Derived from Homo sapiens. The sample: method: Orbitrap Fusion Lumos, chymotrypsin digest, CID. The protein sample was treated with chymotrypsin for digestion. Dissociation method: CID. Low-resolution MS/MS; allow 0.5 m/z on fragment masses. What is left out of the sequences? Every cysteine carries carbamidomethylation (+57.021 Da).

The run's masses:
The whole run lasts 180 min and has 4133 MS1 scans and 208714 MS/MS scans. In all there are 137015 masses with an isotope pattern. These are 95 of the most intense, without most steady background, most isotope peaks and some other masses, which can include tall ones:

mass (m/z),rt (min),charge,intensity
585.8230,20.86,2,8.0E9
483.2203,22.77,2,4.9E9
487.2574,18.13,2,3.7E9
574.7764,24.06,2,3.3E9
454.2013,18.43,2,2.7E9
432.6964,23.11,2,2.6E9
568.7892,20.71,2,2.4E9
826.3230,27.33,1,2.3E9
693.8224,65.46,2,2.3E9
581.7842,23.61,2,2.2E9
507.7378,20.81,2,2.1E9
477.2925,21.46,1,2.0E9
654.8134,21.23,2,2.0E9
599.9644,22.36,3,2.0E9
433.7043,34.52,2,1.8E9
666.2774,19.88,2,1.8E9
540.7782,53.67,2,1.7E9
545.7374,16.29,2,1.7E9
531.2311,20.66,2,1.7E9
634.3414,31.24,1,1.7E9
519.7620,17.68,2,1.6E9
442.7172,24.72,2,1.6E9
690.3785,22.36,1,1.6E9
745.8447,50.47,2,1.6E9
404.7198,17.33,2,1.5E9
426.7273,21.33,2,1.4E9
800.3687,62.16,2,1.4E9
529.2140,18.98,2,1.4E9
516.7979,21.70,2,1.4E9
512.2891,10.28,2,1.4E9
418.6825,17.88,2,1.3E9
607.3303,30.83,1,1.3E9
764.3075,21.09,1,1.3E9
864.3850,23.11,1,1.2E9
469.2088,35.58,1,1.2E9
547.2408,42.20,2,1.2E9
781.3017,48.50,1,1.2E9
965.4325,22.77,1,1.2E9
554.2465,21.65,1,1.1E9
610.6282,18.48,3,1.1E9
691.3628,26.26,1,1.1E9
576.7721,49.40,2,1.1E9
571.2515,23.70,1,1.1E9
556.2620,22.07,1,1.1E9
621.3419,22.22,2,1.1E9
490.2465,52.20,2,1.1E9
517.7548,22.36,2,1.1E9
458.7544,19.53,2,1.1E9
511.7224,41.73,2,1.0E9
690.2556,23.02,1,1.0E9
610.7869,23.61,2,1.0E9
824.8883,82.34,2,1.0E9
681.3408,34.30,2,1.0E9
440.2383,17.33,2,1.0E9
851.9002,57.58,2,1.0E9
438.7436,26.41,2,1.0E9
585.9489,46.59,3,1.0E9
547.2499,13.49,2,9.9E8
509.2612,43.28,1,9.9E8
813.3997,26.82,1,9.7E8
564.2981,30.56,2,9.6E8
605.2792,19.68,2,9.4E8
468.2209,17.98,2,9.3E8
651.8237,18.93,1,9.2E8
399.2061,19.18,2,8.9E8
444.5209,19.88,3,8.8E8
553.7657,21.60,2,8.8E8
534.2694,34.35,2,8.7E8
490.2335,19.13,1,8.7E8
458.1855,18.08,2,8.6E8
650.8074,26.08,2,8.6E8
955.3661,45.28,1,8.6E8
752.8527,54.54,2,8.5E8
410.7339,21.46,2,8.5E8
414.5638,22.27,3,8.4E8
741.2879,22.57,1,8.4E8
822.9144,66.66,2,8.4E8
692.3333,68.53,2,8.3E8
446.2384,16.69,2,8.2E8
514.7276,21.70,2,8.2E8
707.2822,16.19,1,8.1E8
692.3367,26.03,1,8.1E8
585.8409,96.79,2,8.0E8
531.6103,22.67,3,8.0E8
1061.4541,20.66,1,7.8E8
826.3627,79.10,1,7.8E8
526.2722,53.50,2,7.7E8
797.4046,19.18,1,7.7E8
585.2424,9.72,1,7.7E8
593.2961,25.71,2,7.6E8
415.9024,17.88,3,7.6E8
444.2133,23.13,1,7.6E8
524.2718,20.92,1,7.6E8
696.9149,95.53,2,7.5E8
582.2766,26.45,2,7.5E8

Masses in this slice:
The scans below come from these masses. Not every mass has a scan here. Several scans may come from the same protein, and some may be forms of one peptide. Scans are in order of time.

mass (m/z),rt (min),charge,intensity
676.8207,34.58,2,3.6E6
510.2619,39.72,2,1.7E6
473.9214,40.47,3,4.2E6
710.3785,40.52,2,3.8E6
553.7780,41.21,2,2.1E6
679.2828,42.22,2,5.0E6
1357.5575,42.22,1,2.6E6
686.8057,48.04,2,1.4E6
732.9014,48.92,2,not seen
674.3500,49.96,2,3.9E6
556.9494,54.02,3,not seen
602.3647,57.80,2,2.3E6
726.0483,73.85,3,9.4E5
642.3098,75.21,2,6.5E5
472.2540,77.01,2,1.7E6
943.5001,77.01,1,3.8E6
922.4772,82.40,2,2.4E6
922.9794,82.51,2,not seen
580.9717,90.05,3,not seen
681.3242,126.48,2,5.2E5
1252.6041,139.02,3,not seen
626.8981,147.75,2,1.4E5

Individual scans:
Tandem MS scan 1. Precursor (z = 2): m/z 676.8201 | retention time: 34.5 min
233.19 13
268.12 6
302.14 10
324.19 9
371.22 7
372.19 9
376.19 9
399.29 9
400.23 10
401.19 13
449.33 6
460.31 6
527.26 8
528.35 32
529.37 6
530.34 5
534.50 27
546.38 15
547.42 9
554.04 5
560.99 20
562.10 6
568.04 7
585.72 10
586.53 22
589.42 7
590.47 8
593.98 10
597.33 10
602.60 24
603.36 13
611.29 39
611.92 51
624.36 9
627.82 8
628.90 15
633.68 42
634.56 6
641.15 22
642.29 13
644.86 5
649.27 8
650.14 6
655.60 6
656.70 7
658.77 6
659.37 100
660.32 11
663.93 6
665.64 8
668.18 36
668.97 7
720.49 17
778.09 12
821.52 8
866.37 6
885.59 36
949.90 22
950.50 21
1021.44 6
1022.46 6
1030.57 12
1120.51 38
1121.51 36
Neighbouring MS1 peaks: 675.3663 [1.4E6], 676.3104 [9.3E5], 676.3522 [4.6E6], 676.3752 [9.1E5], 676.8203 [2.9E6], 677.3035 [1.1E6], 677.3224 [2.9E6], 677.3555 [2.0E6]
Interpretation: NYQNEDEKVTL, strong
Labelled peaks: 233.19 y2, 460.31 y4, 589.42 y5, 649.27 b5, 1021.44 b8, 1120.51 b9, 560.99 b9 2+, 611.29 b10 2+, 668.18 prec-H2O 2+

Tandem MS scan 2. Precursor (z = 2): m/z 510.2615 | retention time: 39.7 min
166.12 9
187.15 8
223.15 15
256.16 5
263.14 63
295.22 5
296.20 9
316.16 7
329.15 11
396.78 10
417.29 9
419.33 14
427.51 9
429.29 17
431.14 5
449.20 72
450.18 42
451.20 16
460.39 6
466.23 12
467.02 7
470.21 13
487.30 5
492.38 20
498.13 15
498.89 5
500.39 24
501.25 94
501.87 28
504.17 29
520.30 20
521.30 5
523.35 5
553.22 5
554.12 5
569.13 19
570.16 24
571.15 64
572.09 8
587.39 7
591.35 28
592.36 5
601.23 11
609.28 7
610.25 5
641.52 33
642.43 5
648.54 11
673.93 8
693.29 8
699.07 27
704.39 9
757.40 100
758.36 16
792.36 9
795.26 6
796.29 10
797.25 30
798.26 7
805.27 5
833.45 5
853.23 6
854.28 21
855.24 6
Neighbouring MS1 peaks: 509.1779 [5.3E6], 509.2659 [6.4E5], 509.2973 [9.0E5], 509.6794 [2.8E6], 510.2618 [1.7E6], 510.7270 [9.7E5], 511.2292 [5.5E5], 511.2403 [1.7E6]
Interpretation: GEEIATRPF, very strong
Labelled peaks: 166.12 y1, 263.14 y2, 419.33 y3, 520.30 y4, 591.35 y5, 296.20 y5 2+, 704.39 y6, 833.45 y7, 417.29 y7 2+, 187.15 b2, 316.16 b3, 429.29 b4, 500.39 b5, 601.23 b6, 757.40 b7, 501.25 prec-H2O 2+, 521.30 y4 isotope, 592.36 y5 isotope, 758.36 b7 isotope

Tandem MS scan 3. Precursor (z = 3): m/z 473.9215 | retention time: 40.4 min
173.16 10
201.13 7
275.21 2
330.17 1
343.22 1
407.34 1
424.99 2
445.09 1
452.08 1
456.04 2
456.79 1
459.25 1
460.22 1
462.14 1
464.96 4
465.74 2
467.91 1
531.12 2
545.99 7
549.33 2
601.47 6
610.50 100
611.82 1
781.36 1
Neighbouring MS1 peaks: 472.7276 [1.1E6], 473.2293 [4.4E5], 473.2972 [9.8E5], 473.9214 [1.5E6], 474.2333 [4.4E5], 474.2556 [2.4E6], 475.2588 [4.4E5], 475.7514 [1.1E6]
Interpretation: SIEEIEVAPPKAH, very strong
Labelled peaks: 549.33 y5, 275.21 y5 2+, 545.99 y10 2+, 610.50 y11 2+, 201.13 b2, 459.25 b4, 601.47 y11-H2O 2+, 173.16 a2

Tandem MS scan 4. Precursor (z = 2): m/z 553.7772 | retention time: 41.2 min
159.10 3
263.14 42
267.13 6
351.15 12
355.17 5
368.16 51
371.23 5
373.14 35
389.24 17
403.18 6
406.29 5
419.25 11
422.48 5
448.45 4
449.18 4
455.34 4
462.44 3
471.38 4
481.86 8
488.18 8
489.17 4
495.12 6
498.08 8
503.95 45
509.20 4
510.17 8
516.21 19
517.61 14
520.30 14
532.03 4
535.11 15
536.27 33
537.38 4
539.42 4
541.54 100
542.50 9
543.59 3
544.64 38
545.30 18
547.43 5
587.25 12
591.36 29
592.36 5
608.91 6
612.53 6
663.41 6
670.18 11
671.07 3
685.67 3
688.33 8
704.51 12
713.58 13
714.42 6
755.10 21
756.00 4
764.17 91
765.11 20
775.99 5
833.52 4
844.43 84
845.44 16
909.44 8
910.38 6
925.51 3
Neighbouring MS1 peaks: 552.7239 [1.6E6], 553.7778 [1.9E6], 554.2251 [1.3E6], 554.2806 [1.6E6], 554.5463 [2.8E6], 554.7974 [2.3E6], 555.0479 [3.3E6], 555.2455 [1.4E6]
Against scan 2, this peptide measures about 87.03 Da heavier. Recurring here: scan 2's y2, y3, y4, y5, y6 and y7. Moved by the same mass: that scan's b3 to 403.18 (b4 here), b4 to 516.21 (b5 here), b5 to 587.25 (b6 here), b6 to 688.33 (b7 here), b7 to 844.43 (b8 here).
Interpretation: SGEEIATRPF, very strong
Labelled peaks: 263.14 y2, 419.25 y3, 520.30 y4, 591.36 y5, 704.51 y6, 833.52 y7, 481.86 y8 2+, 403.18 b4, 516.21 b5, 587.25 b6, 688.33 b7, 844.43 b8, 544.64 prec-H2O 2+, 592.36 y5 isotope, 845.44 b8 isotope

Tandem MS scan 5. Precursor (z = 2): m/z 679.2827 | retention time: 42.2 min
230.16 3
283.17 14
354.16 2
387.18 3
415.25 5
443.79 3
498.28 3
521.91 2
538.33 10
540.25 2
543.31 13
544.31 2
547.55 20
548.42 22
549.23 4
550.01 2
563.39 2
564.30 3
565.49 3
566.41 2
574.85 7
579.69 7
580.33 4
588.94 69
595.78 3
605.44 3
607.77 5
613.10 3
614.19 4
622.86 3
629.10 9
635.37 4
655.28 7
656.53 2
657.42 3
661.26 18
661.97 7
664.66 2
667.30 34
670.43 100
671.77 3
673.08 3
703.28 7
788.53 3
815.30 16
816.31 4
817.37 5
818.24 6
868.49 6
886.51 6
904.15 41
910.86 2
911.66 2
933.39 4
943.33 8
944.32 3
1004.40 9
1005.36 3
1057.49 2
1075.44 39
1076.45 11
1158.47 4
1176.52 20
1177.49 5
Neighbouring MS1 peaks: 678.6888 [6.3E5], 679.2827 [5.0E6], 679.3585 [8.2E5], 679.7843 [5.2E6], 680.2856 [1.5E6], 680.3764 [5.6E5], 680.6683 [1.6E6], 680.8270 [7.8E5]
Interpretation: ISDVQCDDAATY, very strong
Labelled peaks: 283.17 y2, 354.16 y3, 540.25 y5, 655.28 y6, 815.30 y7, 943.33 y8, 415.25 b4, 543.31 b5, 703.28 b6, 818.24 b7, 933.39 b8, 1004.40 b9, 1075.44 b10, 1176.52 b11, 1057.49 b10-H2O, 1158.47 b11-H2O, 387.18 a4, 670.43 prec-H2O 2+, 544.31 b5 isotope, 816.31 y7 isotope, 944.32 y8 isotope, 1005.36 b9 isotope, 1076.45 b10 isotope, 1177.49 b11 isotope

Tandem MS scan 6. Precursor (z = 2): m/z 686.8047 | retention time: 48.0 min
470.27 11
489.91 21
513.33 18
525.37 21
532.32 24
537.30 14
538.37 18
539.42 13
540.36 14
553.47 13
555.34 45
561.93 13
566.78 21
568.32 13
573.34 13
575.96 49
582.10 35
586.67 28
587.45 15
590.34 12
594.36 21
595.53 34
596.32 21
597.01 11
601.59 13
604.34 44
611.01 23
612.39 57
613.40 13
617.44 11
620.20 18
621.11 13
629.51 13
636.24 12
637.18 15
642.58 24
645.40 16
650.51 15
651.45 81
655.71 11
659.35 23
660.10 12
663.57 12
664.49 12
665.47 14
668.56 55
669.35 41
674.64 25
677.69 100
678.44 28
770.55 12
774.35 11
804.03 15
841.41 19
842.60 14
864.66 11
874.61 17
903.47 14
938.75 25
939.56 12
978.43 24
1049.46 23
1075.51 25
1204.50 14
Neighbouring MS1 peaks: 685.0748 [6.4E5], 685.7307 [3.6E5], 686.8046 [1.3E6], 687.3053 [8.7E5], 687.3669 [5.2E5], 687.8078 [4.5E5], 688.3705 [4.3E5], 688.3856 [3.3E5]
Interpretation: APEGDEEIHATGF, very strong
Labelled peaks: 532.32 y5, 645.40 y6, 774.35 y7, 903.47 y8, 1075.51 y10, 538.37 y10 2+, 1204.50 y11, 651.45 y12 2+, 470.27 b5, 841.41 b8, 978.43 b9, 1049.46 b10, 575.96 b11 2+, 604.34 b12 2+, 677.69 prec-H2O 2+

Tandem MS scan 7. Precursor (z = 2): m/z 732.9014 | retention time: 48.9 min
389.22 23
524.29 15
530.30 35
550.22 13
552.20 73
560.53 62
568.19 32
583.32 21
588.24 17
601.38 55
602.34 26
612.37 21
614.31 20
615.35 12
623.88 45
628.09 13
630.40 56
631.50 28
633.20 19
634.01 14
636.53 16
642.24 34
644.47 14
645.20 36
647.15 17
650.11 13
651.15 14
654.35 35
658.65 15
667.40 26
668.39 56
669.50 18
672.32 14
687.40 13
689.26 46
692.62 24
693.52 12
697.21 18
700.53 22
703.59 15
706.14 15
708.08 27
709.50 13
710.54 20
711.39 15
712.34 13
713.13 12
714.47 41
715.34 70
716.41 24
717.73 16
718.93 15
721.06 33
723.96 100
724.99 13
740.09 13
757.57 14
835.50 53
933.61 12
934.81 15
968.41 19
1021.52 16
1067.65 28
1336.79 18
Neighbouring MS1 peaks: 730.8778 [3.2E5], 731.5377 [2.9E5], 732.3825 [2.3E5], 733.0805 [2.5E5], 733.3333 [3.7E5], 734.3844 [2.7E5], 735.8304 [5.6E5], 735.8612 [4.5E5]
Interpretation: KSVESVPKLVSEY, very strong
Labelled peaks: 835.50 y7, 1021.52 y9, 1336.79 y12, 630.40 b6, 968.41 b9, 1067.65 b10, 612.37 b6-H2O, 709.50 b7-H2O, 723.96 prec-H2O 2+, 631.50 b6 isotope

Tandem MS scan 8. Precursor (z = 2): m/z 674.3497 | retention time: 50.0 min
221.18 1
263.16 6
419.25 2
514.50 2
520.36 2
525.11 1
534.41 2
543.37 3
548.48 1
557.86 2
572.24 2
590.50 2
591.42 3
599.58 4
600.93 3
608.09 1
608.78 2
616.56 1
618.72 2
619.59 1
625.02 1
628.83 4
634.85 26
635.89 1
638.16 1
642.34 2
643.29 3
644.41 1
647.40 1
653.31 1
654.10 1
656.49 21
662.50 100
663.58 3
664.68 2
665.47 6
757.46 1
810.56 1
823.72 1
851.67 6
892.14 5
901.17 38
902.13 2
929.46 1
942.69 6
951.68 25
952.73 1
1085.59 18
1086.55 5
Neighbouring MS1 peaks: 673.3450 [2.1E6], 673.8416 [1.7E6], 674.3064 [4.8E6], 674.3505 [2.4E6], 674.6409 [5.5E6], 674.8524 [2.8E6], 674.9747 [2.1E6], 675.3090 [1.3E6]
Relative to scan 4, the neutral mass is about 241.14 Da heavier. Shared peaks include that scan's y2 and y5. Shifted by that mass: scan 4's b8 to 1085.59 (b11 here).
Interpretation: VAASGEEIATRPF, strong
Labelled peaks: 263.16 y2, 591.42 y5, 1085.59 b11, 543.37 b11 2+, 665.47 prec-H2O 2+, 1086.55 b11 isotope

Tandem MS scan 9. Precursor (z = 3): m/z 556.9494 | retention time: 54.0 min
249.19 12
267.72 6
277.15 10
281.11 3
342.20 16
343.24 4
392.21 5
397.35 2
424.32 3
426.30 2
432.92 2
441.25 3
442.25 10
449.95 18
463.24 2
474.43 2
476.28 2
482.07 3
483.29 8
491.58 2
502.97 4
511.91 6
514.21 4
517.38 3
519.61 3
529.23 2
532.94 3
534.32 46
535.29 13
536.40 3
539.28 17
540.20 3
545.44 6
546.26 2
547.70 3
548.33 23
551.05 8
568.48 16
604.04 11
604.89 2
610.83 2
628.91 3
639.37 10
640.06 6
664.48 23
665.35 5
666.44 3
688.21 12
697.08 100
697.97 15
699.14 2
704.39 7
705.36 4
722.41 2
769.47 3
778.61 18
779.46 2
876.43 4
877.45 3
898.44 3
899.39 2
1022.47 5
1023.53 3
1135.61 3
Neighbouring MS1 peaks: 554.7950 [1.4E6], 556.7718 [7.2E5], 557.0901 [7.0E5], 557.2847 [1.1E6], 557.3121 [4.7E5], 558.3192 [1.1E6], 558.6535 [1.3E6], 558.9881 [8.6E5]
Interpretation: IYDASSRATGIPDRF, very strong
Labelled peaks: 534.32 y4, 704.39 y6, 876.43 y8, 604.04 y11 2+, 639.37 y12 2+, 697.08 y13 2+, 778.61 y14 2+, 277.15 b2, 392.21 b3, 463.24 b4, 432.92 b8 2+, 483.29 b9 2+, 1022.47 b10, 511.91 b10 2+, 1135.61 b11, 568.48 b11 2+, 249.19 a2, 688.21 y13-H2O 2+ or y13-NH3 2+, 535.29 y4 isotope, 705.36 y6 isotope, 1023.53 b10 isotope

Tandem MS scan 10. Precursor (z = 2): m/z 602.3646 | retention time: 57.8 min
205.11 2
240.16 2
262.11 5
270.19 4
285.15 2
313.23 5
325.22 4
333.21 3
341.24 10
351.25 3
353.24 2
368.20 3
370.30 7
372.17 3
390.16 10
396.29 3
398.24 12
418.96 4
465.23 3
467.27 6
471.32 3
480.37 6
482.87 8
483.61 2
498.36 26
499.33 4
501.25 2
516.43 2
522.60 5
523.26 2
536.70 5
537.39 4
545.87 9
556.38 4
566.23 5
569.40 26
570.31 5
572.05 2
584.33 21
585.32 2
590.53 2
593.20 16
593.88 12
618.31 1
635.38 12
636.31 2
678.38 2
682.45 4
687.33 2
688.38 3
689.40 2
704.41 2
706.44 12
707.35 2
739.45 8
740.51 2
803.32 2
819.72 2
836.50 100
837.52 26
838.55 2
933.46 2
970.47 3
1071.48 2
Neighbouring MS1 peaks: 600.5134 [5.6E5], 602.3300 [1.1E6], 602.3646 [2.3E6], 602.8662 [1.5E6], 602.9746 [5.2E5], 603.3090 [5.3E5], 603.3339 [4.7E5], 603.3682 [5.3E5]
Interpretation: [-17.0265]-QQKPGLAPRLL, very strong
Labelled peaks: 498.36 y4, 569.40 y5, 682.45 y6, 739.45 y7, 370.30 y7 2+, 836.50 y8, 418.96 y8 2+, 482.87 y9 2+, 240.16 b2, 368.20 b3, 465.23 b4, 635.38 b6, 706.44 b7, 803.32 b8, 351.25 b3-NH3, 618.31 b6-NH3, 688.38 b7-H2O, 678.38 a7, 593.20 prec-H2O 2+, 499.33 y4 isotope, 570.31 y5 isotope, 636.31 b6 isotope, 707.35 b7 isotope, 740.51 y7 isotope, 837.52 y8 isotope

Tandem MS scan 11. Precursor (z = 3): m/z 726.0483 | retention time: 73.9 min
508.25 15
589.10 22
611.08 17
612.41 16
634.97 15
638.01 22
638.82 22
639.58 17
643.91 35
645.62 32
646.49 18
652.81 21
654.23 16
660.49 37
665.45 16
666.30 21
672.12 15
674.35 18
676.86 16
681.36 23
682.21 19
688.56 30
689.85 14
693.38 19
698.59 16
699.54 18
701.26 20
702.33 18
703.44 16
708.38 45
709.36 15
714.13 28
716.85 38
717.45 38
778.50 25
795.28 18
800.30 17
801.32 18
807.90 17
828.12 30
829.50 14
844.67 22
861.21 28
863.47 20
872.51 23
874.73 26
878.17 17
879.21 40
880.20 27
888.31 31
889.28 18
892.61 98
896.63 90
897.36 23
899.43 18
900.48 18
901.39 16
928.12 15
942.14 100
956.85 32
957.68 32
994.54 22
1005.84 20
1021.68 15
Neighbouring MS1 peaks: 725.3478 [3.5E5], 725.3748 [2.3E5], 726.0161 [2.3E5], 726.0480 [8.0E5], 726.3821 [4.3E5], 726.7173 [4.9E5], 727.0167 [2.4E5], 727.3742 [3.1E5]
Interpretation: VIDRKPYPDDENLVEVKF, moderate
Labelled peaks: 652.81 y11 2+, 612.41 b5, 872.51 b7, 778.50 b13 2+, 828.12 b14 2+, 892.61 b15 2+, 942.14 b16 2+

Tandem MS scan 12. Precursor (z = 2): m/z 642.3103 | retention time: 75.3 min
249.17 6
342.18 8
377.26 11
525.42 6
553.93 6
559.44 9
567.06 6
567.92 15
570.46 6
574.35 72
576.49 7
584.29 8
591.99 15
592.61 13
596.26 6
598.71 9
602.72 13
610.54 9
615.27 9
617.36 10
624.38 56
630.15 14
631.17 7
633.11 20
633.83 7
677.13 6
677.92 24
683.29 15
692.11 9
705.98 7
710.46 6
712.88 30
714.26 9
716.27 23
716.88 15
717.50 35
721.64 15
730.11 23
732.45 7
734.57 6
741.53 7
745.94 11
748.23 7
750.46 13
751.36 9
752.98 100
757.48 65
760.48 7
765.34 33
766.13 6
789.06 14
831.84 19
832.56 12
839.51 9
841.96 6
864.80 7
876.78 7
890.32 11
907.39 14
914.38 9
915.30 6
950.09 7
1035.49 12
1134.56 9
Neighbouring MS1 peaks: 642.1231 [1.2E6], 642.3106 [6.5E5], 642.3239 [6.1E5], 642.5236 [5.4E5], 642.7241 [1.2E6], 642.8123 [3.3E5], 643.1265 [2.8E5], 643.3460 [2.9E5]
Interpretation: SFECIGNVKVM, moderate
Labelled peaks: 249.17 y2, 377.26 y3, 760.48 y7, 525.42 y9 2+, 598.71 y10 2+, 907.39 b8, 1035.49 b9, 1134.56 b10, 567.92 b10 2+, 890.32 b8-NH3, 633.11 prec-H2O 2+

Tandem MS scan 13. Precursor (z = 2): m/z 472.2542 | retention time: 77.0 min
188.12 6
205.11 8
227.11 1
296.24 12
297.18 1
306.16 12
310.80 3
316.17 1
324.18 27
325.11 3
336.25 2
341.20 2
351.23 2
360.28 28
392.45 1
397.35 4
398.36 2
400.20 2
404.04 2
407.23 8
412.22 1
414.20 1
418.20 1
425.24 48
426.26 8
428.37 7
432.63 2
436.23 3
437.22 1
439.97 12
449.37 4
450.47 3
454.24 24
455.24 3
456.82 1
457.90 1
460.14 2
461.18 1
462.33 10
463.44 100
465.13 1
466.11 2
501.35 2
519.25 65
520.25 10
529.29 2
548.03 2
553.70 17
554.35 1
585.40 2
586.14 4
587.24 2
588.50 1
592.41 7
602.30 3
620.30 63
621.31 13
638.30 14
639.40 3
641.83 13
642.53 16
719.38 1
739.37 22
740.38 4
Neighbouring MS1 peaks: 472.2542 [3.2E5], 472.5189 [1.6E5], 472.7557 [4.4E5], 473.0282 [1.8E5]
Interpretation: [-17.0265]-QLVTGRTW, very strong
Labelled peaks: 205.11 y1, 462.33 y3, 519.25 y4, 620.30 y5, 360.28 y6 2+, 324.18 b3, 425.24 b4, 638.30 b6, 739.37 b7, 602.30 y5-H2O, 407.23 b4-H2O, 296.24 a3, 454.24 a5, 306.16 y2 or b3-H2O, 463.44 prec-H2O 2+, 426.26 b4 isotope, 520.25 y4 isotope, 639.40 b6 isotope, 740.38 b7 isotope

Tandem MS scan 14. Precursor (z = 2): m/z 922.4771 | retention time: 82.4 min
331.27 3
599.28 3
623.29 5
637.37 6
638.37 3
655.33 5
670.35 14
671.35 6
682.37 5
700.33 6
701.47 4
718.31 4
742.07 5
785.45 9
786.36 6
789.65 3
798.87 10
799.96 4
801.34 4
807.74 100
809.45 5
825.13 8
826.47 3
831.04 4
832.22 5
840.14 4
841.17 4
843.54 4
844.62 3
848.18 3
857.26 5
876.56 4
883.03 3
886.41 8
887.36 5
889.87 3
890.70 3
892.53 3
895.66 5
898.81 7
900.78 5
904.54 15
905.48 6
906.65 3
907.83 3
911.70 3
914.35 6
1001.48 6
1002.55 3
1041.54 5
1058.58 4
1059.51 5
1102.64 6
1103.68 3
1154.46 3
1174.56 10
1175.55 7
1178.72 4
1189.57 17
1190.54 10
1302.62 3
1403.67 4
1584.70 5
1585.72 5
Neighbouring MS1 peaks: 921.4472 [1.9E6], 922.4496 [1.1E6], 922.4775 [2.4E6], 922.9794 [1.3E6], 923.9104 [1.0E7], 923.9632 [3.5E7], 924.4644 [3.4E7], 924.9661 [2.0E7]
Interpretation: MVPITISTSEDPNQAKL, very strong
Labelled peaks: 331.27 y3, 670.35 y6, 785.45 y7, 1001.48 y9, 1102.64 y10, 1189.57 y11, 1302.62 y12, 1403.67 y13, 807.74 y15 2+, 655.33 b6, 843.54 b8, 1059.51 b10, 1174.56 b11, 1584.70 b15, 637.37 b6-H2O, 1041.54 b10-H2O, 798.87 y15-H2O 2+ or y15-NH3 2+, 671.35 y6 isotope, 1002.55 y9 isotope, 1103.68 y10 isotope, 1175.55 b11 isotope, 1190.54 y11 isotope, 1585.72 b15 isotope

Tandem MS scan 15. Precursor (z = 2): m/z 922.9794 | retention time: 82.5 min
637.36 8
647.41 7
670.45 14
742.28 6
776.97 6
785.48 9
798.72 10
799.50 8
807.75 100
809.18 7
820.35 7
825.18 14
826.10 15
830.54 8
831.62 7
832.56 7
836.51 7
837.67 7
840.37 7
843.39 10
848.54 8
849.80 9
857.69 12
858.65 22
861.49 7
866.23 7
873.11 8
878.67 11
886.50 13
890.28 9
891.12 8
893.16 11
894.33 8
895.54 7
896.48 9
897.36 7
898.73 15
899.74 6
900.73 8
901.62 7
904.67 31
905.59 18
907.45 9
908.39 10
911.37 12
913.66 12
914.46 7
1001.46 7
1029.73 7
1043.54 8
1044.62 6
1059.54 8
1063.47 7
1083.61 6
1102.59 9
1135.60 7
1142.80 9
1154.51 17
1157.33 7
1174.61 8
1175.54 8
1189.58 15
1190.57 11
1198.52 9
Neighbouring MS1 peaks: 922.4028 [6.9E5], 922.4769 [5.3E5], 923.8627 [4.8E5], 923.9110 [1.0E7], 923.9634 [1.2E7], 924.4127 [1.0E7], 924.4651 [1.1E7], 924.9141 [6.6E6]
Interpretation: MVPITISTSEDPNQAKL as its M+1 isotope, strong
Labelled peaks: 670.45 y6, 785.48 y7, 1001.46 y9, 1102.59 y10, 1189.58 y11, 807.75 y15 2+, 843.39 b8, 1059.54 b10, 1174.61 b11, 896.48 y8-H2O, 637.36 b6-H2O, 913.66 prec-H2O 2+, 1190.57 y11 isotope

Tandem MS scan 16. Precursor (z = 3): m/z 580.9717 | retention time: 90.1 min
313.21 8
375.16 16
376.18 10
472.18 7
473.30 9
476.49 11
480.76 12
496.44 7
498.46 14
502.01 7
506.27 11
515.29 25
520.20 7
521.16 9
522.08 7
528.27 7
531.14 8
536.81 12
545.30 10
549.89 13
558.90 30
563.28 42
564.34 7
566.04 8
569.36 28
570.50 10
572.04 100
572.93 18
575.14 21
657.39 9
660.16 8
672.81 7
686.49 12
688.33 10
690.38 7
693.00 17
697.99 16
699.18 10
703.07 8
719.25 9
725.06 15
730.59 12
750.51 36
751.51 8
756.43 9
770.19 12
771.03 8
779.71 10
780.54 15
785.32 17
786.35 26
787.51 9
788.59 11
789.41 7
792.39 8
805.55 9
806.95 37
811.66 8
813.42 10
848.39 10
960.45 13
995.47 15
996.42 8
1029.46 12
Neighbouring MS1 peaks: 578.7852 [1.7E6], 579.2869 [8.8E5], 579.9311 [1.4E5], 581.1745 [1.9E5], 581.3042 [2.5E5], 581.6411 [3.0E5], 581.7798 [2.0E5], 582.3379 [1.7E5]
Interpretation: KIDFVGELNDKMKGF, very strong
Labelled peaks: 693.00 y12 2+, 750.51 y13 2+, 806.95 y14 2+, 788.59 b14 2+, 575.14 prec-H2O 3+

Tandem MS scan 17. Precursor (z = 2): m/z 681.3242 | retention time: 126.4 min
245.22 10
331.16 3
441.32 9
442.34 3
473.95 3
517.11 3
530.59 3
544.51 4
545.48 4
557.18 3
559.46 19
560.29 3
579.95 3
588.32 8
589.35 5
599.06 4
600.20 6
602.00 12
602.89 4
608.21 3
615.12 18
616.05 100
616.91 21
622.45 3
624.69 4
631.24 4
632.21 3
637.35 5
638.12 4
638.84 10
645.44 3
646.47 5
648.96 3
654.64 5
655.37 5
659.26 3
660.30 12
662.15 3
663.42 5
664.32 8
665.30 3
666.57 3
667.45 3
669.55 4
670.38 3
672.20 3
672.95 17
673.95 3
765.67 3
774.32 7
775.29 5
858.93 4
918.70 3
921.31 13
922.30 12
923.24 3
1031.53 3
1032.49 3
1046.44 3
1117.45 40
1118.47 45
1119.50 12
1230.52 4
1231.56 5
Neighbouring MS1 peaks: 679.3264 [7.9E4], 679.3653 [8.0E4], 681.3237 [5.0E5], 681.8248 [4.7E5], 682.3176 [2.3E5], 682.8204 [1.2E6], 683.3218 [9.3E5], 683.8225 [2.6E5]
Interpretation: SGADPEGCFPVIL, very strong
Labelled peaks: 245.22 y2, 441.32 y4, 588.32 y5, 1031.53 y9, 331.16 b4, 557.18 b6, 774.32 b8, 921.31 b9, 1117.45 b11, 1230.52 b12, 442.34 y4 isotope

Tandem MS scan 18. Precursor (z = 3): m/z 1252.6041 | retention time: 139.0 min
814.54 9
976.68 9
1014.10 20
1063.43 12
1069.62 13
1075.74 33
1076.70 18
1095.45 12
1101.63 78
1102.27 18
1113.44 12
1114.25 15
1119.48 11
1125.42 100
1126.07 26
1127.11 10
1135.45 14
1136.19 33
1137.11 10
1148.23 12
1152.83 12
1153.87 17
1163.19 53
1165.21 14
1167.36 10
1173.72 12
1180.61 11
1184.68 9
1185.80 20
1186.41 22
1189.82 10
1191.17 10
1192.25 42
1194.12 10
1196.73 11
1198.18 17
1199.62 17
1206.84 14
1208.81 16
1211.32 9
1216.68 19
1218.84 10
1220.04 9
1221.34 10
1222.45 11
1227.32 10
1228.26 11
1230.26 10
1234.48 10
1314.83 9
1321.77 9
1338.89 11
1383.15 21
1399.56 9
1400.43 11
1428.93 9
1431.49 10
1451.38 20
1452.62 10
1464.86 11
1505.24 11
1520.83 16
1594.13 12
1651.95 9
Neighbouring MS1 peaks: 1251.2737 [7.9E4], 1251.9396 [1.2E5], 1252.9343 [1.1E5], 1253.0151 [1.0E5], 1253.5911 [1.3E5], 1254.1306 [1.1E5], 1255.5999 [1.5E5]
Interpretation: TRAQELDALDNSHPIEVSVGHPSEVDEIFDAISY as its M+2 isotope, very weak; alternatively TRAQELDALDN[+0.9840]SHPIEVSVGHPSEVDEIFDAISY as its M+1 isotope, very weak
The 1 Da shift has two readings: isotope or deamidation.
Labelled peaks (first sequence): 814.54 b7, 1113.44 b10, 1101.63 b30 3+

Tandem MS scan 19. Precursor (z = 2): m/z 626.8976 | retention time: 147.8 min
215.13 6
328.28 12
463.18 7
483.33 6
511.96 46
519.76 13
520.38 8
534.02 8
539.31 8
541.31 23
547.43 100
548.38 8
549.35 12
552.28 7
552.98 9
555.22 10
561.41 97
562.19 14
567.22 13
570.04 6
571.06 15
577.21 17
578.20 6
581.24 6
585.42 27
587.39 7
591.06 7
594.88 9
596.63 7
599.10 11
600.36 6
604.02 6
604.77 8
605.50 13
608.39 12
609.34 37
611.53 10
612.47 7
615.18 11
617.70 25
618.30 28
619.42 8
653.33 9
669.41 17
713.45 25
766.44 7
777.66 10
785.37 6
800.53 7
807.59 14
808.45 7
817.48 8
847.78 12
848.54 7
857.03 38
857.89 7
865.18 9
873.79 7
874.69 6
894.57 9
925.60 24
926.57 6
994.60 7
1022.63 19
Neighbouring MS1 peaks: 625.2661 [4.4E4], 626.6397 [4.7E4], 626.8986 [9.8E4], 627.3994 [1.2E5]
Interpretation: TLLPDLIQKVL, very strong
Labelled peaks: 600.36 y5, 713.45 y6, 925.60 y8, 519.76 y9 2+, 215.13 b2, 328.28 b3, 653.33 b6, 766.44 b7, 894.57 b8, 1022.63 b9, 511.96 b9 2+, 561.41 b10 2+, 994.60 a9, 926.57 y8 isotope

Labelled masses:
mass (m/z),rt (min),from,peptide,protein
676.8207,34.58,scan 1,NYQNEDEKVTL,NPEPPS (or a close relative)
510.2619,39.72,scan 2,GEEIATRPF,ADH5
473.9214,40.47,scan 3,SIEEIEVAPPKAH,ADH5
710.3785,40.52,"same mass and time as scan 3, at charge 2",SIEEIEVAPPKAH,ADH5
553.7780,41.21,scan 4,SGEEIATRPF,ADH5
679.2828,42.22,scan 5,ISDVQCDDAATY,-
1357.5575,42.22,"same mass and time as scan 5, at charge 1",ISDVQCDDAATY,-
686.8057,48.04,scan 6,APEGDEEIHATGF,NPEPPS (or a close relative)
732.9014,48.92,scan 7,KSVESVPKLVSEY,ADH5
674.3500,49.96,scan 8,VAASGEEIATRPF,ADH5
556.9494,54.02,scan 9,IYDASSRATGIPDRF,IGKV3D-20
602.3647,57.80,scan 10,[-17.0265]-QQKPGLAPRLL,IGKV3D-20
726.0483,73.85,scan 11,VIDRKPYPDDENLVEVKF (uncertain),"NPEPPS (or a close relative), if the peptide is right"
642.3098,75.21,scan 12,SFECIGNVKVM (uncertain),"ADH5, if the peptide is right"
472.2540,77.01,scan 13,[-17.0265]-QLVTGRTW,ADH5
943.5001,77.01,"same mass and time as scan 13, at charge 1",[-17.0265]-QLVTGRTW,ADH5
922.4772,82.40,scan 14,MVPITISTSEDPNQAKL,NPEPPS
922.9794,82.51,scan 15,MVPITISTSEDPNQAKL as its M+1 isotope,NPEPPS
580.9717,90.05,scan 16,KIDFVGELNDKMKGF,NPEPPS (or a close relative)
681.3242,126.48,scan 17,SGADPEGCFPVIL,ADH5
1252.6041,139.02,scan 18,TRAQELDALDNSHPIEVSVGHPSEVDEIFDAISY as its M+2 isotope (only a guess),"NPEPPS (or a close relative), if the peptide is right"
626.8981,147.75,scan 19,TLLPDLIQKVL,NPEPPS

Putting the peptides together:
- Scans 1, 6, 14, 15, 16 and 19: 5 peptides of Puromycin-sensitive aminopeptidase (NPEPPS, P55786). These scans cover residues 108-131, 145-159, 541-557 and 786-796 of its 919 residues. 3 of the peptides could also come from a close relative. Scans 11 and 18 may belong here too.
- Scans 2, 3, 4, 7, 8, 13 and 17: 7 peptides of Alcohol dehydrogenase class-3 (ADH5, P11766). These scans cover residues 21-33, 53-65, 294-314 and 323-335 of its 374 residues. Scan 12 may belong here too.
- Scans 9 and 10: 2 peptides of Immunoglobulin kappa variable 3D-20 (IGKV3D-20, A0A0C4DH25). These scans cover residues 58-83 of its 116 residues.